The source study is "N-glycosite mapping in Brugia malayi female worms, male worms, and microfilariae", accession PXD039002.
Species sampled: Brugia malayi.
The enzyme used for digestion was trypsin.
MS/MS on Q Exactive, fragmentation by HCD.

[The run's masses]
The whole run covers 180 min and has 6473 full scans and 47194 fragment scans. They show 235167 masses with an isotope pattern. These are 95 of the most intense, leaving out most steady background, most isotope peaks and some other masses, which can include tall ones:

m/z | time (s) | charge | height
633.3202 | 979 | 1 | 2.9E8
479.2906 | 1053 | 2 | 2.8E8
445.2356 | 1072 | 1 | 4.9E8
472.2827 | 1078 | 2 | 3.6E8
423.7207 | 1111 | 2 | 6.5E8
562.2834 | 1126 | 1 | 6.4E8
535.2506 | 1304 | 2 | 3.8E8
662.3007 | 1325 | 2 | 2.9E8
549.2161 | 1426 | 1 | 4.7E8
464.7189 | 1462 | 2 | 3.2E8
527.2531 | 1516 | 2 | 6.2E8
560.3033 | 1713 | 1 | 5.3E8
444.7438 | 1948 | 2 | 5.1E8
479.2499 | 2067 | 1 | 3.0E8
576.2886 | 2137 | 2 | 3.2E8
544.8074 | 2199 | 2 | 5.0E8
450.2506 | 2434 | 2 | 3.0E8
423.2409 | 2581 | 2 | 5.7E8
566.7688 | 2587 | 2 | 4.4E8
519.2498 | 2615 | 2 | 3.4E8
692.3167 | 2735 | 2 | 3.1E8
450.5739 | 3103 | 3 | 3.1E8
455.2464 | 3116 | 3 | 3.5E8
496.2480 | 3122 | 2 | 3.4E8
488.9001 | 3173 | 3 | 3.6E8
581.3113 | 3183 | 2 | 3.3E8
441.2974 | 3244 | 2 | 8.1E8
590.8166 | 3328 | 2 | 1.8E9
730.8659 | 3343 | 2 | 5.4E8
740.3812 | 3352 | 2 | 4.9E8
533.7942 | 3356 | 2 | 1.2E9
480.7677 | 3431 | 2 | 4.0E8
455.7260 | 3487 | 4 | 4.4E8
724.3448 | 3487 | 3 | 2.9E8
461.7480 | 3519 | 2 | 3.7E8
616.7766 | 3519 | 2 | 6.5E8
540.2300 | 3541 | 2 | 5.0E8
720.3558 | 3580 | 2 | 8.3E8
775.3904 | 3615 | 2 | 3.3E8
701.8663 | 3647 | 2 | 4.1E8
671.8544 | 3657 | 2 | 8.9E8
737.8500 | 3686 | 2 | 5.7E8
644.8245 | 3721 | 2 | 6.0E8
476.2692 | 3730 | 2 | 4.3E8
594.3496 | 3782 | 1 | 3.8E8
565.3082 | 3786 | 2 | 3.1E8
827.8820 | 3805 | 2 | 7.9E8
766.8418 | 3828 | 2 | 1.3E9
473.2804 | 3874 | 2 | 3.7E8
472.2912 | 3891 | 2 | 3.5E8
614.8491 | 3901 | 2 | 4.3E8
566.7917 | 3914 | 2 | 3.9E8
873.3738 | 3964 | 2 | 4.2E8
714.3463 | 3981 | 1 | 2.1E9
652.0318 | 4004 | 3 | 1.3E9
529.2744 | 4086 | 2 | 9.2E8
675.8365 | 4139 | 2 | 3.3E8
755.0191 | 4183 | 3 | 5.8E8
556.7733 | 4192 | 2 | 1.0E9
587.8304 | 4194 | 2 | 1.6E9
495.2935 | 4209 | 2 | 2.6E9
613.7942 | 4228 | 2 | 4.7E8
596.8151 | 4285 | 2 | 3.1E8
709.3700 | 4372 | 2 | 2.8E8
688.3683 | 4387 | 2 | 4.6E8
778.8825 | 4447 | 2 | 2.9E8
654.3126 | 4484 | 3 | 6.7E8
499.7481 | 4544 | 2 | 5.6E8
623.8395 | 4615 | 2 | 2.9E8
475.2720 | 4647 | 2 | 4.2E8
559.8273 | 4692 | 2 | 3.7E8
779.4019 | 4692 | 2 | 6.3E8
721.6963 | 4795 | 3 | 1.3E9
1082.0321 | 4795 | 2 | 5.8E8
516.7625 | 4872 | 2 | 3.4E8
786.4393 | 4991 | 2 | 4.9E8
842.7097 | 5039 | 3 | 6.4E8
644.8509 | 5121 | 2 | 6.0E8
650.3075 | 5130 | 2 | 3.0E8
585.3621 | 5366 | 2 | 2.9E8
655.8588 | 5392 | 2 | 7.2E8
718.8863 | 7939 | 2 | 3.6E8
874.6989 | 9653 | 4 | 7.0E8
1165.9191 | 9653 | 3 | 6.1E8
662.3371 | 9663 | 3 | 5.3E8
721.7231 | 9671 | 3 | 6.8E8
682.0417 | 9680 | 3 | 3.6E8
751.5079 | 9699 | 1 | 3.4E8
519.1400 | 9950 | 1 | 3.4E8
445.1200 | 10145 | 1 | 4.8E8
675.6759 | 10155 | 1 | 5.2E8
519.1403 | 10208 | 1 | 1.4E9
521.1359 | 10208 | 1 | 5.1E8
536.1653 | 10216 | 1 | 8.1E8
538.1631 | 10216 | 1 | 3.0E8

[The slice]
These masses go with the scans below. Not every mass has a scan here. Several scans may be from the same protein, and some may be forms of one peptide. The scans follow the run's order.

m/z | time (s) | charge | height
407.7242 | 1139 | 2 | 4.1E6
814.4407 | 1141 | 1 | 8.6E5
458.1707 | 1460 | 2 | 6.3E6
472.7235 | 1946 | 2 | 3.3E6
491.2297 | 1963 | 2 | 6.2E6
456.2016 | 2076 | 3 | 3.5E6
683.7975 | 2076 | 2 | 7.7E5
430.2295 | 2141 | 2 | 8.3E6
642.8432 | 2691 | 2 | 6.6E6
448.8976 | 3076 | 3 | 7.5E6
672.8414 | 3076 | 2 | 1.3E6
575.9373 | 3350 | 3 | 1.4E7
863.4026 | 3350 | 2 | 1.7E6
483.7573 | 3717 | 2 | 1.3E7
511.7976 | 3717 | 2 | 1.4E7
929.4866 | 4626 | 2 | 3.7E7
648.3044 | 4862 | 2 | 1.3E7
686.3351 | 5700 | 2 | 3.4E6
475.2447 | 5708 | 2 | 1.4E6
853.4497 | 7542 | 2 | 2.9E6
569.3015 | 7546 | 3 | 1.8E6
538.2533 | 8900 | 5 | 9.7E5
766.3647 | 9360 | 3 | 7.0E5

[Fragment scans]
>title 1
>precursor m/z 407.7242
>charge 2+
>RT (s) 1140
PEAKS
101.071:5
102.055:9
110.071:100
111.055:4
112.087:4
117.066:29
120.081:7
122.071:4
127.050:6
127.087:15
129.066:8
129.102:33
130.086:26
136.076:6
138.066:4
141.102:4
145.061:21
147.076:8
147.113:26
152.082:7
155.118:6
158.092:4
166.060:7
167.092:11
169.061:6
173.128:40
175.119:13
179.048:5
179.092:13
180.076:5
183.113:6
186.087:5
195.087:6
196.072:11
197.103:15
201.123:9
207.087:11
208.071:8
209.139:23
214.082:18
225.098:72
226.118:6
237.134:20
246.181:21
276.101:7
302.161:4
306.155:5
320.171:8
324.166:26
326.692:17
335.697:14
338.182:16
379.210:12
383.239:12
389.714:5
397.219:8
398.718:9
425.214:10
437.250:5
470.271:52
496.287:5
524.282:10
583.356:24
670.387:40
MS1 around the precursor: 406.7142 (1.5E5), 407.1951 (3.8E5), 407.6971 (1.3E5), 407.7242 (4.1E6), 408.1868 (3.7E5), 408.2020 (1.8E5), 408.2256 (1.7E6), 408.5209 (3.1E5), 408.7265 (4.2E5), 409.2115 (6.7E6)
Suggested sequence: GSSLSHVK
Reliability: 0.99
Protein: Bm13802 (bma-ltah-1.2, A0A0H5S576)
Fragment annotation: [(110.071, "imm(H)"), (117.066, "a_2"), (127.050, "b_2-H2O"), (129.102, "y_1-H2O"), (130.086, "y_1-NH3"), (145.061, "b_2"), (147.113, "y_1"), (173.128, "SL-CO internal"), (183.113, "SL-H2O internal"), (197.103, "SH-CO internal"), (201.123, "SL internal"), (207.087, "SH-H2O internal"), (209.139, "HV-CO internal"), (214.082, "b_3-H2O"), (225.098, "SH internal"), (237.134, "HV internal"), (246.181, "y_2"), (306.155, "SHV-H2O internal"), (320.171, "LSH-H2O internal"), (324.166, "SHV internal"), (326.692, "y_6-H2O²⁺"), (335.697, "y_6²⁺"), (338.182, "LSH internal"), (379.210, "y_7²⁺"), (383.239, "y_3"), (398.718, "precursor-H2O²⁺"), (425.214, "SLSH internal"), (437.250, "LSHV internal"), (470.271, "y_4"), (583.356, "y_5"), (670.387, "y_6")]

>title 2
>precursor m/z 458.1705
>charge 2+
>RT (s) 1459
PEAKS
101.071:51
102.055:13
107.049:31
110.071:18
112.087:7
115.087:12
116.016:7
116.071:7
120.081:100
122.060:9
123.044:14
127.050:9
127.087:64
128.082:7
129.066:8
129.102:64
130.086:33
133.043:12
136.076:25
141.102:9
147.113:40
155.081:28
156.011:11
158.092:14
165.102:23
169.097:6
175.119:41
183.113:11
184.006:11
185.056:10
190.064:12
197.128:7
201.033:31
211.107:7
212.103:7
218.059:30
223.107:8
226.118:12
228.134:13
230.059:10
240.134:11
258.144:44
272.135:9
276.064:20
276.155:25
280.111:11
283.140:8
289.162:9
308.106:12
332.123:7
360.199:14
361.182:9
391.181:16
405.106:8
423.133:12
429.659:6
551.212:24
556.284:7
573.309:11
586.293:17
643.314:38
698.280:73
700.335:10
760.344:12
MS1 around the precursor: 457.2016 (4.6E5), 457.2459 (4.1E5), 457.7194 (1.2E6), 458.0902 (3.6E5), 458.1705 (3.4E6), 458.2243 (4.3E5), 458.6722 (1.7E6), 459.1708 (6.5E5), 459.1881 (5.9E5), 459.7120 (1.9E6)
Suggested sequence: GC(+57.02)FC(+57.02)DEK
Reliability: 0.90
Lower-ranked matches: GC(+57.02)FC(+57.02)EDK (prob. 0.05)
More than one sequence is compatible with the scan.
Protein: Larval allergen (Q8IS06)
Fragment annotation, taking the likeliest candidate: [(102.055, "imm(E)"), (120.081, "imm(F)"), (129.102, "y_1-H2O"), (130.086, "y_1-NH3"), (133.043, "imm(C(cam))"), (147.113, "y_1"), (190.064, "a_2"), (218.059, "b_2"), (258.144, "y_2-H2O"), (276.155, "y_2"), (391.181, "y_3"), (405.106, "C(+57.02)DE internal"), (423.133, "FC(+57.02)D internal"), (429.659, "y_6²⁺"), (551.212, "y_4"), (698.280, "y_5")]

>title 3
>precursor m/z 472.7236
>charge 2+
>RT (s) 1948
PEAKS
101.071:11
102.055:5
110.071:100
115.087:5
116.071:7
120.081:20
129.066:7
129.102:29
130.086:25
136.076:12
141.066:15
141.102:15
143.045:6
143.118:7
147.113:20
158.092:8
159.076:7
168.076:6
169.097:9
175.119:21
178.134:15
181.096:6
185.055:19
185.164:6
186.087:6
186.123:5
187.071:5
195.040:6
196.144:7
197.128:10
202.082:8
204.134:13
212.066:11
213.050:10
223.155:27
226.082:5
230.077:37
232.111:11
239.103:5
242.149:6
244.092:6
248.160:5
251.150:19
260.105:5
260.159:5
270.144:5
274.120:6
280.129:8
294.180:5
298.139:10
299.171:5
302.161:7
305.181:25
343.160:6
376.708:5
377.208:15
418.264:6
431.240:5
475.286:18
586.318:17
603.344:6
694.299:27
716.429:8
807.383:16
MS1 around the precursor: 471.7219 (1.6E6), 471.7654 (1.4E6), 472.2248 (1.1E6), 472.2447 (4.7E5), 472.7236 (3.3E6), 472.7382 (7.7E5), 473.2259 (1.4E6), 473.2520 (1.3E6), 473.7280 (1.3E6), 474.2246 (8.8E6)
Suggested sequence: HLC(+57.02)VMER
Reliability: 0.85
Protein: Larval allergen (Q8IS06)
Fragment annotation: [(102.055, "imm(E)"), (110.071, "imm(H)"), (158.092, "y_1-NH3"), (175.119, "y_1"), (223.155, "a_2"), (251.150, "b_2"), (694.299, "y_5"), (807.383, "y_6")]

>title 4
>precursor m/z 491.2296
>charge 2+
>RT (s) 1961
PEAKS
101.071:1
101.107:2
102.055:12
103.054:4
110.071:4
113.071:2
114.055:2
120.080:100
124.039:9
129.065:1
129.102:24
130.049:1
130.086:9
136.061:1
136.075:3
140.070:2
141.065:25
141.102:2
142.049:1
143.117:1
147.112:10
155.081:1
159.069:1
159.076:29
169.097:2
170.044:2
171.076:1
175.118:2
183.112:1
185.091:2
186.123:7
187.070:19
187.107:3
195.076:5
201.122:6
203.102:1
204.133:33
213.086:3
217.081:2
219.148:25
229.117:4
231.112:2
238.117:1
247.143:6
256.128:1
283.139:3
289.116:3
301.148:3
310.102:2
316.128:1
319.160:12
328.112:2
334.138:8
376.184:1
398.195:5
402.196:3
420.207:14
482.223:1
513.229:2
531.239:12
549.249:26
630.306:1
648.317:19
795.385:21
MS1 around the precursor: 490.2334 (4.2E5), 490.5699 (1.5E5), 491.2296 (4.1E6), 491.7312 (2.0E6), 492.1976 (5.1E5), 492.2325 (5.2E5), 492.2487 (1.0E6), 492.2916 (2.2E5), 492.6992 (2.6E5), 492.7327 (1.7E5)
Suggested sequence: GEFVETDGK
Reliability: 0.99
Protein: Larval allergen (Q8IS06)
Fragment annotation: [(101.107, "imm(K)"), (102.055, "imm(E)"), (120.080, "imm(F)"), (129.102, "y_1-H2O"), (130.086, "y_1-NH3"), (147.112, "y_1"), (159.076, "a_2"), (186.123, "y_2-H2O"), (187.070, "b_2"), (187.107, "y_2-NH3"), (201.122, "VE-CO internal"), (204.133, "y_2"), (217.081, "TD internal"), (219.148, "FV-CO internal"), (229.117, "VE internal"), (247.143, "FV internal"), (301.148, "y_3-H2O"), (316.128, "b_3-H2O"), (319.160, "y_3"), (334.138, "b_3"), (376.184, "EFV internal"), (398.195, "y_7²⁺"), (402.196, "y_4-H2O"), (420.207, "y_4"), (482.223, "precursor-H2O²⁺"), (531.239, "y_5-H2O"), (549.249, "y_5"), (630.306, "y_6-H2O"), (648.317, "y_6"), (795.385, "y_7")]

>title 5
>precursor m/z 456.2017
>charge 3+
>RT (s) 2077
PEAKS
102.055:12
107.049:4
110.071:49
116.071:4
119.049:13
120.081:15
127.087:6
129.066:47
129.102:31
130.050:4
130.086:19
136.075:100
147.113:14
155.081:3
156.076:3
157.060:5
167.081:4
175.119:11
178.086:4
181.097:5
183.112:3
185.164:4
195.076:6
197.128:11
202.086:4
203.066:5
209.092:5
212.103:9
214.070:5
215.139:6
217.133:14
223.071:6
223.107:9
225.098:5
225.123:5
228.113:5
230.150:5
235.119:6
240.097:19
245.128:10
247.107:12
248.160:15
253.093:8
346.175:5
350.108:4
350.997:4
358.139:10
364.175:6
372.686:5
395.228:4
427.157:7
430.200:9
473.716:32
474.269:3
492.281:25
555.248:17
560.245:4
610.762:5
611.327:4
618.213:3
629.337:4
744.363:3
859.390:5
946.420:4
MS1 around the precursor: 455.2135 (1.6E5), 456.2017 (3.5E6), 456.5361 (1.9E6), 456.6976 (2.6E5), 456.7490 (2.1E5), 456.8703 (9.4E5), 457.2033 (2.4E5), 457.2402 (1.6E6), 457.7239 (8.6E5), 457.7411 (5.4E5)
Suggested sequence: EQYSDDHPFTK
Reliability: 0.99
Protein: Bm13802 (bma-ltah-1.2, A0A0H5S576)
Fragment annotation: [(102.055, "a_1"), (110.071, "imm(H)"), (116.071, "y_2-NH3²⁺"), (120.081, "imm(F)"), (129.102, "y_1-H2O"), (130.086, "y_1-NH3"), (136.075, "imm(Y)"), (147.113, "y_1"), (203.066, "SD internal"), (217.133, "PF-CO internal"), (225.098, "DH-CO internal"), (230.150, "y_2-H2O"), (235.119, "HP internal"), (240.097, "b_2-H2O"), (245.128, "PF internal"), (248.160, "y_2"), (253.093, "DH internal"), (346.175, "PFT internal"), (364.175, "y_6-NH3²⁺"), (372.686, "y_6²⁺"), (395.228, "y_3"), (430.200, "y_7²⁺"), (473.716, "y_8²⁺"), (474.269, "y_4-H2O"), (492.281, "y_4"), (555.248, "y_9²⁺"), (610.762, "y_10-NH3²⁺"), (611.327, "y_5-H2O"), (629.337, "y_5"), (744.363, "y_6"), (859.390, "y_7"), (946.420, "y_8")]

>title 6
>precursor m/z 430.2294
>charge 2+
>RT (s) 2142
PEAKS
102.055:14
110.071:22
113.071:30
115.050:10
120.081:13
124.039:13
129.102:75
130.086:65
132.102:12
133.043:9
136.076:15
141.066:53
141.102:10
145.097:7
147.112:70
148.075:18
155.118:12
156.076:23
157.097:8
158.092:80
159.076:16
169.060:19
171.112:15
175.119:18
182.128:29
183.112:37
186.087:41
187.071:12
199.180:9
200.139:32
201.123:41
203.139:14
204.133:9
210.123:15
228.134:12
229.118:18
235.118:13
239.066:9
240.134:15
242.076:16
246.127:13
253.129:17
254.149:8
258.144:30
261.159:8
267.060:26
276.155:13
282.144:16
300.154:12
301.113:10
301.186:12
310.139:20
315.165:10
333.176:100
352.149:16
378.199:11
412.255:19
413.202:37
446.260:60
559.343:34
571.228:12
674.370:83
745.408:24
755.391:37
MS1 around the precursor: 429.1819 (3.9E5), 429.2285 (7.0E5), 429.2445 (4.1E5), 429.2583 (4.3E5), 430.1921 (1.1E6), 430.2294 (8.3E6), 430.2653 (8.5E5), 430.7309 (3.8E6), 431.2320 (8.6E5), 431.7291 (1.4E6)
Suggested sequence: NADILGEK
Reliability: 0.99
Protein: Bm13802 (bma-ltah-1.2, A0A0H5S576)
Fragment annotation: [(102.055, "imm(E)"), (129.102, "y_1-H2O"), (130.086, "y_1-NH3"), (147.112, "y_1"), (158.092, "a_2"), (159.076, "AD-CO internal"), (169.060, "b_2-NH3"), (171.112, "LG internal"), (186.087, "b_2"), (187.071, "AD internal"), (201.123, "DI-CO internal"), (229.118, "DI internal"), (258.144, "y_2-H2O"), (276.155, "y_2"), (300.154, "ADI internal"), (301.113, "b_3"), (315.165, "y_3-H2O"), (333.176, "y_3"), (446.260, "y_4"), (559.343, "y_5"), (674.370, "y_6"), (745.408, "y_7")]

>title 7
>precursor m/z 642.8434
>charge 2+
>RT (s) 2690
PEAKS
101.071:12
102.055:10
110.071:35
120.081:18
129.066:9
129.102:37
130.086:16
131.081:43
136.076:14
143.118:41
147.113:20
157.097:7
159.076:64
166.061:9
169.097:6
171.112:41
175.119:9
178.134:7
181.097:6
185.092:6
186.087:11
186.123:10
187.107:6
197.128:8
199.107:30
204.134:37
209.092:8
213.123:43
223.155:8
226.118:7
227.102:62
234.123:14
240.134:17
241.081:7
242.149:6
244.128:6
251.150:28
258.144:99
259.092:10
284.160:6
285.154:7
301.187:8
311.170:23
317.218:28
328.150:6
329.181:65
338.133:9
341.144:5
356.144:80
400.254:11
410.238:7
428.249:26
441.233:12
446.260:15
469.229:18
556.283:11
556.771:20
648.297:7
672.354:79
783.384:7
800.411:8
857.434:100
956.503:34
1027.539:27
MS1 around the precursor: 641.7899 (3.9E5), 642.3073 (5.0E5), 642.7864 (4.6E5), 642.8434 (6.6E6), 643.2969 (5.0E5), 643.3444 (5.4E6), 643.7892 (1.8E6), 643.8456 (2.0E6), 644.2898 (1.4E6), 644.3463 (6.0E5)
Suggested sequence: SAVAVGQPEEIGK
Reliability: 0.99
Protein: Bm13802 (bma-ltah-1.2, A0A0H5S576)
Fragment annotation: [(101.071, "imm(Q)"), (102.055, "imm(E)"), (129.102, "y_1-H2O"), (130.086, "y_1-NH3"), (131.081, "a_2"), (143.118, "AV-CO internal"), (147.113, "y_1"), (157.097, "VG internal"), (159.076, "b_2"), (171.112, "AV internal"), (186.087, "GQ internal"), (186.123, "y_2-H2O"), (187.107, "y_2-NH3"), (199.107, "PE-CO internal"), (204.134, "y_2"), (209.092, "PE-H2O internal"), (226.118, "QP internal"), (227.102, "PE internal"), (240.134, "b_3-H2O"), (241.081, "EE-H2O internal"), (242.149, "AVA internal"), (258.144, "b_3"), (259.092, "EE internal"), (285.154, "VGQ internal"), (301.187, "a_4"), (311.170, "b_4-H2O"), (317.218, "y_3"), (329.181, "b_4"), (338.133, "PEE-H2O internal"), (356.144, "PEE internal"), (400.254, "a_5"), (410.238, "b_5-H2O"), (428.249, "b_5"), (446.260, "y_4"), (469.229, "PEEI internal"), (672.354, "y_6"), (783.384, "y_7-NH3"), (800.411, "y_7"), (857.434, "y_8"), (956.503, "y_9"), (1027.539, "y_10")]

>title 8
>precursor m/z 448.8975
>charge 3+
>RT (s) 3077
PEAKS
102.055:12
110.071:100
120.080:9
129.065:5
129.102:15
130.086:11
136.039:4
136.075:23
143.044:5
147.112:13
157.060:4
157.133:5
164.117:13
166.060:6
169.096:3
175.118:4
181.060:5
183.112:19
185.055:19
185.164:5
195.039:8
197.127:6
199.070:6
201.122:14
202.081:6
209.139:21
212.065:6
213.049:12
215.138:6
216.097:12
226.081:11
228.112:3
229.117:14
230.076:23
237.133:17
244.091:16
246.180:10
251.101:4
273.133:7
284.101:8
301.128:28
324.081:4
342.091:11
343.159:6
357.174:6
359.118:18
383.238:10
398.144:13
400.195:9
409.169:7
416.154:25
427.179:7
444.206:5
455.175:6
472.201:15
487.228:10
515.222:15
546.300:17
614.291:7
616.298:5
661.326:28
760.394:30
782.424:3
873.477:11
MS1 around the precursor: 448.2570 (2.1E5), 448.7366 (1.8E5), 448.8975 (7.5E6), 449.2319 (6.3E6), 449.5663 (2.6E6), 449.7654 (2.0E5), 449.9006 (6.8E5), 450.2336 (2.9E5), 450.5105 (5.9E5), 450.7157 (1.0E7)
Suggested sequence: LDNEIVDYHVK
Reliability: 0.99
Protein: Bm13802 (bma-ltah-1.2, A0A0H5S576)
Fragment annotation: [(102.055, "imm(E)"), (110.071, "imm(H)"), (129.102, "y_1-H2O"), (130.086, "y_1-NH3"), (136.075, "imm(Y)"), (147.112, "y_1"), (201.122, "a_2"), (229.117, "b_2"), (246.180, "y_2"), (343.159, "b_3"), (357.174, "NEI internal"), (359.118, "DNE internal"), (383.238, "y_3"), (400.195, "YHV internal"), (416.154, "DYH internal"), (444.206, "a_4"), (455.175, "b_4-NH3"), (472.201, "b_4"), (515.222, "VDYH internal"), (546.300, "y_4"), (616.298, "y_10²⁺"), (661.326, "y_5"), (760.394, "y_6"), (873.477, "y_7")]

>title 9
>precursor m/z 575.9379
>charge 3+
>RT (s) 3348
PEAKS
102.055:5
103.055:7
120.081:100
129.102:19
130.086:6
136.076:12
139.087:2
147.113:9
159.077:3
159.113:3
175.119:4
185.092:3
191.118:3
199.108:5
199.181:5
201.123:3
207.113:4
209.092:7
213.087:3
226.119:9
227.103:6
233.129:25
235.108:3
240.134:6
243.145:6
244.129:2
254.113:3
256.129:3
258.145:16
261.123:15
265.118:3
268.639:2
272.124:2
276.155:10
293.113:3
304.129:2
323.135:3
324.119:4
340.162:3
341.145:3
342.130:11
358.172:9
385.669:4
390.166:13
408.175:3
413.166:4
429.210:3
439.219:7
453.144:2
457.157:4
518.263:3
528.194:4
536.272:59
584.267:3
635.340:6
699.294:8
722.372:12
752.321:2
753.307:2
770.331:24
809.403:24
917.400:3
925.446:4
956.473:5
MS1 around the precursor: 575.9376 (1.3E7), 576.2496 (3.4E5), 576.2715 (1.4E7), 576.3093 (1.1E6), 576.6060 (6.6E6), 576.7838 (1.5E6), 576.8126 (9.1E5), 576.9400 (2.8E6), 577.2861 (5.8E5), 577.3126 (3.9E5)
Suggested sequence: NKDPEDAFSSVPYEK
Reliability: 0.99
Protein: Bm13802 (bma-ltah-1.2, A0A0H5S576)
Fragment annotation: [(102.055, "imm(E)"), (120.081, "imm(F)"), (129.102, "y_1-H2O"), (130.086, "y_1-NH3"), (136.076, "imm(Y)"), (147.113, "y_1"), (185.092, "DP-CO internal"), (199.108, "PE-CO internal"), (207.113, "FS-CO internal"), (209.092, "PE-H2O internal"), (213.087, "DP internal"), (226.119, "b_2-NH3"), (227.103, "PE internal"), (233.129, "PY-CO internal"), (235.108, "FS internal"), (243.145, "b_2"), (244.129, "KD internal"), (258.145, "y_2-H2O"), (261.123, "PY internal"), (265.118, "YE-CO internal"), (268.639, "y_4²⁺"), (276.155, "y_2"), (293.113, "YE internal"), (324.119, "DPE-H2O internal"), (340.162, "b_3-H2O"), (341.145, "b_3-NH3"), (342.130, "DPE internal"), (358.172, "b_3"), (385.669, "b_7²⁺"), (390.166, "PYE internal"), (413.166, "PEDA internal"), (439.219, "y_3"), (457.157, "DPED internal"), (518.263, "y_4-H2O"), (536.272, "y_4"), (584.267, "b_5"), (635.340, "y_5"), (699.294, "b_6"), (722.372, "y_6"), (752.321, "b_7-H2O"), (753.307, "b_7-NH3"), (770.331, "b_7"), (809.403, "y_7"), (917.400, "b_8"), (956.473, "y_8")]

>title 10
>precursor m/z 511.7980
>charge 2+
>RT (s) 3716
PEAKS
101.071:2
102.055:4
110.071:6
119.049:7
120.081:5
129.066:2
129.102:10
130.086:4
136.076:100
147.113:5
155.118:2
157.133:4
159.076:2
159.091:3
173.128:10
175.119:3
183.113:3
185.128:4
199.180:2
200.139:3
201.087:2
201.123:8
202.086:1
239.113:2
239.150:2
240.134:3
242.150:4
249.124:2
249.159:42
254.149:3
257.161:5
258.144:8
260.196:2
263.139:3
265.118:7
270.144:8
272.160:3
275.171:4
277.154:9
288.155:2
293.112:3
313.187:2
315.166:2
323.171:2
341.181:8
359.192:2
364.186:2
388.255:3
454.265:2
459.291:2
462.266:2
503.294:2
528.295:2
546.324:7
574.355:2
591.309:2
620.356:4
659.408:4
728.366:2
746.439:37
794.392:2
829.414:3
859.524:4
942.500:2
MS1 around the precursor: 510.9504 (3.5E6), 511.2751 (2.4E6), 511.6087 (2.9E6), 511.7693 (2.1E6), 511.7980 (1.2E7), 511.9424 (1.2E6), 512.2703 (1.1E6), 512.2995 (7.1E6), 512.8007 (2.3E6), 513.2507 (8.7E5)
Suggested sequence: YLSLSALQK
Reliability: 0.99
Protein: Bm13802 (bma-ltah-1.2, A0A0H5S576)
Fragment annotation: [(101.071, "imm(Q)"), (129.102, "y_1-H2O"), (130.086, "y_1-NH3"), (136.076, "imm(Y)"), (147.113, "y_1"), (157.133, "AL-CO internal"), (159.076, "SA internal"), (173.128, "LS-CO internal"), (183.113, "LS-H2O internal"), (185.128, "AL internal"), (201.123, "LS internal"), (242.150, "LQ internal"), (249.159, "a_2"), (254.149, "LSA-H2O internal"), (257.161, "y_2-H2O"), (258.144, "y_2-NH3"), (270.144, "SLS-H2O internal"), (272.160, "LSA internal"), (275.171, "y_2"), (277.154, "b_2"), (288.155, "SLS internal"), (313.187, "ALQ internal"), (359.192, "SLSA internal"), (364.186, "b_3"), (388.255, "y_3"), (459.291, "y_4"), (546.324, "y_5"), (659.408, "y_6"), (746.439, "y_7"), (859.524, "y_8")]

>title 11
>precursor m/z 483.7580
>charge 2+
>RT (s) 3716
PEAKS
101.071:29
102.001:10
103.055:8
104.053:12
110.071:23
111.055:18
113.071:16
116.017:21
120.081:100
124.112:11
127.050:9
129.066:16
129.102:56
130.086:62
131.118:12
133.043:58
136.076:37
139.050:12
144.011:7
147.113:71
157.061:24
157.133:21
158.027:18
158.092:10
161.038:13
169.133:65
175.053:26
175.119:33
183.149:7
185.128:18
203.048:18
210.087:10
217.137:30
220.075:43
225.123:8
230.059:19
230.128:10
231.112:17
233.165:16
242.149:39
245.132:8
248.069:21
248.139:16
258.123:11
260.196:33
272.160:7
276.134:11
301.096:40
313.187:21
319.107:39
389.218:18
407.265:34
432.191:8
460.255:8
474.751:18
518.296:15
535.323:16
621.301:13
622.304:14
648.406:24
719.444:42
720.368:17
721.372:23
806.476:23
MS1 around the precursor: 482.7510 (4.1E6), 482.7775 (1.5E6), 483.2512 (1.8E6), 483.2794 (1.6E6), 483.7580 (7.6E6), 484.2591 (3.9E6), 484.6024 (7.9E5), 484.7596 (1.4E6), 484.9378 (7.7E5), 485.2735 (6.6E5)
Suggested sequence: C(+57.02)SALQFLK
Reliability: 0.99
Protein: Bm13802 (bma-ltah-1.2, A0A0H5S576)
Fragment annotation: [(101.071, "imm(Q)"), (120.081, "imm(F)"), (129.102, "y_1-H2O"), (130.086, "y_1-NH3"), (133.043, "a_1"), (147.113, "y_1"), (157.133, "AL-CO internal"), (185.128, "AL internal"), (220.075, "a_2"), (230.059, "b_2-H2O"), (242.149, "LQ internal"), (248.069, "b_2"), (248.139, "QF-CO internal"), (260.196, "y_2"), (272.160, "SAL internal"), (276.134, "QF internal"), (301.096, "b_3-H2O"), (313.187, "ALQ internal"), (319.107, "b_3"), (389.218, "LQF internal"), (407.265, "y_3"), (432.191, "b_4"), (460.255, "ALQF internal"), (474.751, "precursor-H2O²⁺"), (518.296, "y_4-NH3"), (535.323, "y_4"), (648.406, "y_5"), (719.444, "y_6"), (806.476, "y_7")]

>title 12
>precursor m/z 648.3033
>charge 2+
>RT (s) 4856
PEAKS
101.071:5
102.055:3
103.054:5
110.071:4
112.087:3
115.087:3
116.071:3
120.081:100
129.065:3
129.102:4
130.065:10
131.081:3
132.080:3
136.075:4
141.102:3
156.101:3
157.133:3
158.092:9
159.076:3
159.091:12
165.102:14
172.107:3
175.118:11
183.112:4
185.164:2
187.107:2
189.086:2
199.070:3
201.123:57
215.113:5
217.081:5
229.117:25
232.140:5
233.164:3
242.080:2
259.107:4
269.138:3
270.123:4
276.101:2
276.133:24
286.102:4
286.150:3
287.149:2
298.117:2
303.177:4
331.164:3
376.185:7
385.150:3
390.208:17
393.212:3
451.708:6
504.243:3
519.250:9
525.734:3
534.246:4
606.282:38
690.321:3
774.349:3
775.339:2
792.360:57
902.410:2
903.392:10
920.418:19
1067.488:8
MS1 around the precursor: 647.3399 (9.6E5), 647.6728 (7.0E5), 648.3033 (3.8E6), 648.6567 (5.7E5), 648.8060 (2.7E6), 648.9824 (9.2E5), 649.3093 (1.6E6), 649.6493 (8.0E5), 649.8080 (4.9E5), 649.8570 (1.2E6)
Suggested sequence: DLFQWSESAGR
Reliability: 0.99
Protein: Bm13802 (bma-ltah-1.2, A0A0H5S576)
Fragment annotation: [(101.071, "imm(Q)"), (102.055, "imm(E)"), (112.087, "imm(R-NH3)"), (120.081, "imm(F)"), (129.065, "AG internal"), (131.081, "SA-CO internal"), (158.092, "y_1-NH3"), (159.076, "SA internal"), (159.091, "imm(W)"), (175.118, "y_1"), (189.086, "SE-CO internal"), (199.070, "SE-H2O internal"), (201.123, "a_2"), (215.113, "y_2-NH3"), (217.081, "SE internal"), (229.117, "b_2"), (232.140, "y_2"), (276.133, "FQ internal"), (286.150, "y_3-NH3"), (303.177, "y_3"), (376.185, "b_3"), (390.208, "y_4"), (451.708, "y_8-H2O²⁺"), (504.243, "b_4"), (519.250, "y_5"), (525.734, "y_9-NH3²⁺"), (534.246, "y_9²⁺"), (606.282, "y_6"), (690.321, "b_5"), (774.349, "y_7-H2O"), (775.339, "y_7-NH3"), (792.360, "y_7"), (902.410, "y_8-H2O"), (903.392, "y_8-NH3"), (920.418, "y_8"), (1067.488, "y_9")]

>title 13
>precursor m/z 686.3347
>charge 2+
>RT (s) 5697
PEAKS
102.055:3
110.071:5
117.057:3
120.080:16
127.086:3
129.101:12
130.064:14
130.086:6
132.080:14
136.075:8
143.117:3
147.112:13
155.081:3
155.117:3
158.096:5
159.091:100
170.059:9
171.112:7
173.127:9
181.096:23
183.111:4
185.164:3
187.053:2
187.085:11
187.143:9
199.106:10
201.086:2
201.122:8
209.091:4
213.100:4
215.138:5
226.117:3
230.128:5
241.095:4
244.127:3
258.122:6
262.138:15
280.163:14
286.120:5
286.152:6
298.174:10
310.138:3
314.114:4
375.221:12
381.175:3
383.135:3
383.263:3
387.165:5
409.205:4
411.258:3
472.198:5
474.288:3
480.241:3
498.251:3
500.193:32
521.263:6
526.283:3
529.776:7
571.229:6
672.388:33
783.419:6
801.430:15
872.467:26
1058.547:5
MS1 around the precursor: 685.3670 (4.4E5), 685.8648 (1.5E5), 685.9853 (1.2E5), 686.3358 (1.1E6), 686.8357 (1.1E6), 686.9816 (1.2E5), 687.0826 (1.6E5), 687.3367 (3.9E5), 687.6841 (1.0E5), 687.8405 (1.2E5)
Suggested sequence: C(+39.99)AVWAEPTVIDK
Reliability: 0.70
Protein: Bm13802 (bma-ltah-1.2, A0A0H5S576), if the peptide is right
Fragment annotation: [(102.055, "imm(E)"), (129.101, "y_1-H2O"), (130.086, "y_1-NH3"), (143.117, "AV-CO internal"), (147.112, "y_1"), (159.091, "imm(W)"), (171.112, "AV internal"), (173.127, "TV-CO internal"), (181.096, "PT-H2O internal"), (183.111, "TV-H2O internal"), (187.053, "a_2"), (199.106, "PT internal"), (201.086, "AE internal"), (201.122, "TV internal"), (230.128, "WA-CO internal"), (244.127, "y_2-H2O"), (258.122, "WA internal"), (262.138, "y_2"), (280.163, "PTV-H2O internal"), (286.120, "a_3"), (286.152, "VW internal"), (298.174, "PTV internal"), (314.114, "b_3"), (375.221, "y_3"), (387.165, "WAE internal"), (411.258, "PTVI internal"), (472.198, "a_4"), (474.288, "y_4"), (500.193, "b_4"), (521.263, "y_9-NH3²⁺"), (526.283, "PTVID internal"), (529.776, "y_9²⁺"), (571.229, "b_5"), (672.388, "y_6"), (783.419, "y_7-H2O"), (801.430, "y_7"), (872.467, "y_8"), (1058.547, "y_9")]

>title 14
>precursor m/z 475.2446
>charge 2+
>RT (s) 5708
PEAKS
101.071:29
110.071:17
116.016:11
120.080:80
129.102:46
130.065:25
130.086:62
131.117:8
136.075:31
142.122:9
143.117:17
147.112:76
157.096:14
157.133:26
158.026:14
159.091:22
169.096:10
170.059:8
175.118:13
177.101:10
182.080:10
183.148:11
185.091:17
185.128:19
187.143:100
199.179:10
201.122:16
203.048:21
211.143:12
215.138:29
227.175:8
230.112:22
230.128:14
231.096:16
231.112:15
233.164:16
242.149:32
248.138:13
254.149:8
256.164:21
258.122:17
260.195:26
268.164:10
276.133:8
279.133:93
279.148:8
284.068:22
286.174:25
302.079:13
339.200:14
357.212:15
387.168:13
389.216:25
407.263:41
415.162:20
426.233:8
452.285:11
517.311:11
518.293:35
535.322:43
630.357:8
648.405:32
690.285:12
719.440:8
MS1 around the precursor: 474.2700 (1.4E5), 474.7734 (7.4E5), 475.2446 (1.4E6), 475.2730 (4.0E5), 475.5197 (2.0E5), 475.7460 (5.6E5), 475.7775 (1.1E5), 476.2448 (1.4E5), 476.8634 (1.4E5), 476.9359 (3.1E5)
Against scan 11, this peptide measures about 17.03 Da lighter. Recurring here: scan 11's y_1, y_2, y_3, y_4, y_5 and y_6. Moved by the same mass: scan 11's b_3 to 302.079, b_4 to 415.162.
Suggested sequence: C(+39.99)SALQFLK
Reliability: 0.75
Protein: Bm13802 (bma-ltah-1.2, A0A0H5S576), if the peptide is right
Fragment annotation: [(101.071, "imm(Q)"), (116.016, "a_1"), (120.080, "imm(F)"), (129.102, "y_1-H2O"), (130.086, "y_1-NH3"), (147.112, "y_1"), (203.048, "a_2"), (260.195, "y_2"), (268.164, "y_4²⁺"), (284.068, "b_3-H2O"), (302.079, "b_3"), (387.168, "a_4"), (389.216, "LQF internal"), (407.263, "y_3"), (415.162, "b_4"), (517.311, "y_4-H2O"), (518.293, "y_4-NH3"), (535.322, "y_4"), (648.405, "y_5"), (690.285, "b_6"), (719.440, "y_6")]

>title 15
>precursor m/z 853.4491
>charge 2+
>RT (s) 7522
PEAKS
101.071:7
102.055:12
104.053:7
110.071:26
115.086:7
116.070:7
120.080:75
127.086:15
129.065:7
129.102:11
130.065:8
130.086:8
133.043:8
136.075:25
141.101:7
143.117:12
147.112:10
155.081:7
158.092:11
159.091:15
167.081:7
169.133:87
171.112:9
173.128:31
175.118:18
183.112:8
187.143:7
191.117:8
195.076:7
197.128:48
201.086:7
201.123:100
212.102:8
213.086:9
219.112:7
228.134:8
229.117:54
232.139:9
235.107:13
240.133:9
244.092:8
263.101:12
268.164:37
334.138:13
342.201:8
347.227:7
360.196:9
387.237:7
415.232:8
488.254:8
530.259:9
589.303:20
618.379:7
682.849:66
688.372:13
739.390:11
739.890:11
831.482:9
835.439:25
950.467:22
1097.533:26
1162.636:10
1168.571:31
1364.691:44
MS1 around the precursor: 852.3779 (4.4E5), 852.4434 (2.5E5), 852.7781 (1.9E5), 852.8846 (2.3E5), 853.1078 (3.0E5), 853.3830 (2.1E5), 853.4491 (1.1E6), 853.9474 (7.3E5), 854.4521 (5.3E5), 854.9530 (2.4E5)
Suggested sequence: DIIPVAFDFVTQQGR
Reliability: 0.99
Protein: Bm13802 (bma-ltah-1.2, A0A0H5S576)
Fragment annotation: [(101.071, "imm(Q)"), (120.080, "imm(F)"), (143.117, "VA-CO internal"), (158.092, "y_1-NH3"), (169.133, "PV-CO internal"), (171.112, "VA internal"), (175.118, "y_1"), (191.117, "AF-CO internal"), (197.128, "PV internal"), (201.123, "a_2"), (219.112, "AF internal"), (229.117, "b_2"), (232.139, "y_2"), (235.107, "FD-CO internal"), (263.101, "FD internal"), (268.164, "PVA internal"), (334.138, "AFD internal"), (342.201, "b_3"), (360.196, "y_3"), (415.232, "PVAF internal"), (488.254, "y_4"), (530.259, "PVAFD internal"), (589.303, "y_5"), (682.849, "y_12²⁺"), (688.372, "y_6"), (739.390, "y_13²⁺"), (739.890, "y_13²⁺ 13C"), (835.439, "y_7"), (950.467, "y_8"), (1097.533, "y_9"), (1168.571, "y_10"), (1364.691, "y_12")]

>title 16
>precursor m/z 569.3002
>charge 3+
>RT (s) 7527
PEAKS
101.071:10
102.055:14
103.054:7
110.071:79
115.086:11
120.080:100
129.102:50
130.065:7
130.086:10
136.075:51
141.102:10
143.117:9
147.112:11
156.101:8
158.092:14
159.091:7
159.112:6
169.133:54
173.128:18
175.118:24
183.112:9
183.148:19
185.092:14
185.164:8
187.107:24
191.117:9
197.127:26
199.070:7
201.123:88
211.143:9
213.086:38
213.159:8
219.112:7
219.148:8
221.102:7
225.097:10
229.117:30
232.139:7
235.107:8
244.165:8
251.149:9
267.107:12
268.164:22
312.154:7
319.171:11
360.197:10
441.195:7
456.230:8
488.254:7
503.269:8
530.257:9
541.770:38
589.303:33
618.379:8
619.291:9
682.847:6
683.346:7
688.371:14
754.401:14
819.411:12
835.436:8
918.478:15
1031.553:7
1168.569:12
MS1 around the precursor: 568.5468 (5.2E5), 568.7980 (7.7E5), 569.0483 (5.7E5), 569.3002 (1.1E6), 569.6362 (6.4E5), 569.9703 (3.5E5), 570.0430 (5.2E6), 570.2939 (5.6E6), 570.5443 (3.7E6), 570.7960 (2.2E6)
The same neutral mass as scan 15, at another charge and at about the same time. Recurring here: scan 15's y_2, y_3, y_4, y_5, y_6, y_7, y_10 and y_12²⁺.
Suggested sequence: DIIPVAFDFVTQQGR
Reliability: 0.99
Protein: Bm13802 (bma-ltah-1.2, A0A0H5S576)
Fragment annotation: [(101.071, "imm(Q)"), (120.080, "imm(F)"), (158.092, "y_1-NH3"), (175.118, "y_1"), (201.123, "a_2"), (229.117, "b_2"), (232.139, "y_2"), (268.164, "PVA internal"), (360.197, "y_3"), (488.254, "y_4"), (530.257, "PVAFD internal"), (589.303, "y_5"), (682.847, "y_12²⁺"), (683.346, "y_12²⁺ 13C"), (688.371, "y_6"), (835.436, "y_7"), (1168.569, "y_10")]
Apparently also in the isolation window: IPDVESEPIEHLVTVYHSGR, 4+, precursor 570.04. Ions: b_2 211.143, y_3 319.171, y_4 456.230, y_5 619.291, y_7 819.411, y_8 918.478, y_9 1031.553

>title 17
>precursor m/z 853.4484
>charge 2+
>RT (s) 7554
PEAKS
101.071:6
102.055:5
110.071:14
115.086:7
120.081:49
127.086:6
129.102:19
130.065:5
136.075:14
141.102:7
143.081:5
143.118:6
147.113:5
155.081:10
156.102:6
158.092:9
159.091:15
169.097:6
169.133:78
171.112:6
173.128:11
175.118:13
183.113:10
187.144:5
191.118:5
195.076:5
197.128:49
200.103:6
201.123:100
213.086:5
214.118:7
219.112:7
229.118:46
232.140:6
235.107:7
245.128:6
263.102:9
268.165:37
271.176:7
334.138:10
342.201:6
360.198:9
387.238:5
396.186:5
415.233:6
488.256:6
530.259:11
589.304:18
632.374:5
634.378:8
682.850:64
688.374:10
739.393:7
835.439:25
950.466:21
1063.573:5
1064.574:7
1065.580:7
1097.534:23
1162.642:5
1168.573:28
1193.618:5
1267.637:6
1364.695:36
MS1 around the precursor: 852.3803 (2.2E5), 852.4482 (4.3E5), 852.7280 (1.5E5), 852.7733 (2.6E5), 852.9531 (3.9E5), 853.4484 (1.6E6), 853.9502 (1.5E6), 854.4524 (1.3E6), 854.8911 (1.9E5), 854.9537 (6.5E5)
The same precursor as scan 15. The peaks in common include that scan's y_6, y_7, y_8, y_9, y_10, y_12, y_12²⁺ and y_13²⁺.
Suggested sequence: DIIPVAFDFVTQQGR
Reliability: 0.99
Protein: Bm13802 (bma-ltah-1.2, A0A0H5S576)
Fragment annotation: [(101.071, "imm(Q)"), (120.081, "imm(F)"), (143.118, "VA-CO internal"), (158.092, "y_1-NH3"), (169.133, "PV-CO internal"), (171.112, "VA internal"), (175.118, "y_1"), (191.118, "AF-CO internal"), (197.128, "PV internal"), (201.123, "a_2"), (219.112, "AF internal"), (229.118, "b_2"), (232.140, "y_2"), (235.107, "FD-CO internal"), (263.102, "FD internal"), (268.165, "PVA internal"), (334.138, "AFD internal"), (342.201, "b_3"), (360.198, "y_3"), (415.233, "PVAF internal"), (488.256, "y_4"), (530.259, "PVAFD internal"), (589.304, "y_5"), (682.850, "y_12²⁺"), (688.374, "y_6"), (739.393, "y_13²⁺"), (835.439, "y_7"), (950.466, "y_8"), (1097.534, "y_9"), (1168.573, "y_10"), (1267.637, "y_11"), (1364.695, "y_12")]

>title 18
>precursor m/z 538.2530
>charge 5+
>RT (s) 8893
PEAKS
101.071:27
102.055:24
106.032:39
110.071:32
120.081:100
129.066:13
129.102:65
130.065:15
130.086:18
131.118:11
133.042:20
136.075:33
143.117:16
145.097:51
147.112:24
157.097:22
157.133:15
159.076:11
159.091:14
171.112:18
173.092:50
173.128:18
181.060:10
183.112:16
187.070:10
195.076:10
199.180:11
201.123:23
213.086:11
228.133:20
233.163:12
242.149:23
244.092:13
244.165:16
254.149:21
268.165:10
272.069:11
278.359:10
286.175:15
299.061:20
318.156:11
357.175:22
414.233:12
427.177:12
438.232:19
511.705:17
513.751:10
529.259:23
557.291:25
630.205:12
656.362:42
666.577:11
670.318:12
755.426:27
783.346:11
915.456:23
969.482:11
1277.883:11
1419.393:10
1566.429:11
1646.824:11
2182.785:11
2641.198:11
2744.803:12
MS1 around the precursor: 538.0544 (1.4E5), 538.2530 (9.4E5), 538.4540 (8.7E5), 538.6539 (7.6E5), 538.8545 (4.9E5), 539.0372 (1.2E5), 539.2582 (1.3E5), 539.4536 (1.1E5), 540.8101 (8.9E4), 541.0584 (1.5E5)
Suggested sequence: none found

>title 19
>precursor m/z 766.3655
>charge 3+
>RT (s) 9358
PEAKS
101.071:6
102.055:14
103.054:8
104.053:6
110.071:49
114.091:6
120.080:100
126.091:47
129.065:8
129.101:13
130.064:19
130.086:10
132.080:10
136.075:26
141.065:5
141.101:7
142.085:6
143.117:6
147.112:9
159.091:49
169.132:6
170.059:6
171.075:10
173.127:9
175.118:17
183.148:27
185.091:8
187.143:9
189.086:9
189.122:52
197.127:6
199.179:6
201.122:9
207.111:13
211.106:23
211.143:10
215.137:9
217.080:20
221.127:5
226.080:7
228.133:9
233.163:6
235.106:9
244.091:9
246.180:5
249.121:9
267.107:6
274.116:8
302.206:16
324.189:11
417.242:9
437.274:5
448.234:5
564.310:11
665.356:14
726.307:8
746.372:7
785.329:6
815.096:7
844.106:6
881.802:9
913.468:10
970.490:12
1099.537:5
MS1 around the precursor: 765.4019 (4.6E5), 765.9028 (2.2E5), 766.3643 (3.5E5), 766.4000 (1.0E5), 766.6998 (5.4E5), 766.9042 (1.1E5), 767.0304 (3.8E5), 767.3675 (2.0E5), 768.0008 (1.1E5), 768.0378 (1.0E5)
Suggested sequence: ANWEHFWLNEGFTTFLER
Reliability: 0.90
Protein: Bm13802 (bma-ltah-1.2, A0A0H5S576)
Fragment annotation: [(102.055, "imm(E)"), (110.071, "imm(H)"), (120.080, "imm(F)"), (159.091, "imm(W)"), (175.118, "y_1"), (417.242, "y_3"), (448.234, "y_7-H2O²⁺"), (564.310, "y_4"), (665.356, "y_5"), (785.329, "b_6"), (913.468, "y_7"), (970.490, "y_8"), (1099.537, "y_9")]

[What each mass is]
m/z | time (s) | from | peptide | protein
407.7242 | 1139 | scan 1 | GSSLSHVK | bma-ltah-1.2
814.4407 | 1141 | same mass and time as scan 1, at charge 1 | GSSLSHVK | bma-ltah-1.2
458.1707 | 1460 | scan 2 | GC(+57.02)FC(+57.02)DEK | Larval allergen (Q8IS06)
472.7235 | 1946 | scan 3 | HLC(+57.02)VMER | Larval allergen (Q8IS06)
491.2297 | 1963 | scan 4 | GEFVETDGK | Larval allergen (Q8IS06)
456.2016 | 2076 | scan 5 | EQYSDDHPFTK | bma-ltah-1.2
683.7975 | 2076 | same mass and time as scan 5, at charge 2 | EQYSDDHPFTK | bma-ltah-1.2
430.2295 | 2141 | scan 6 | NADILGEK | bma-ltah-1.2
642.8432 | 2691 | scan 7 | SAVAVGQPEEIGK | bma-ltah-1.2
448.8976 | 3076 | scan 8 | LDNEIVDYHVK | bma-ltah-1.2
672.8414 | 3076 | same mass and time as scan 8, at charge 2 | LDNEIVDYHVK | bma-ltah-1.2
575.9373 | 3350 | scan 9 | NKDPEDAFSSVPYEK | bma-ltah-1.2
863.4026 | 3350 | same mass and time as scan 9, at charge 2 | NKDPEDAFSSVPYEK | bma-ltah-1.2
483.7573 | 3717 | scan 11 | C(+57.02)SALQFLK | bma-ltah-1.2
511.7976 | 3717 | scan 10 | YLSLSALQK | bma-ltah-1.2
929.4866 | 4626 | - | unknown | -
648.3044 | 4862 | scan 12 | DLFQWSESAGR | bma-ltah-1.2
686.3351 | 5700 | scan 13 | C(+39.99)AVWAEPTVIDK (uncertain) | bma-ltah-1.2, if the peptide is right
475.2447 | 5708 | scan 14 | C(+39.99)SALQFLK (uncertain) | bma-ltah-1.2, if the peptide is right
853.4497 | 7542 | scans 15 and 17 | DIIPVAFDFVTQQGR | bma-ltah-1.2
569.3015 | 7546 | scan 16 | DIIPVAFDFVTQQGR | bma-ltah-1.2
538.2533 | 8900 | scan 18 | unknown | -
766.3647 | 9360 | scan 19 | ANWEHFWLNEGFTTFLER | bma-ltah-1.2

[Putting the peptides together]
- Scans 1, 5, 6, 7, 8, 9, 10, 11, 12, 15, 16, 17 and 19: 11 peptides of Bm13802 (bma-ltah-1.2, A0A0H5S576). These scans cover residues 62-80, 106-113, 165-177, 301-318, 348-358, 365-379, 484-492, 504-511, 544-558 and 579-589 of its 615 residues. Scans 13 and 14 may belong here too.
- Scans 2, 3 and 4: 3 peptides of Larval allergen (Q8IS06). These scans cover residues 172-180, 212-218 and 220-226 of its 248 residues.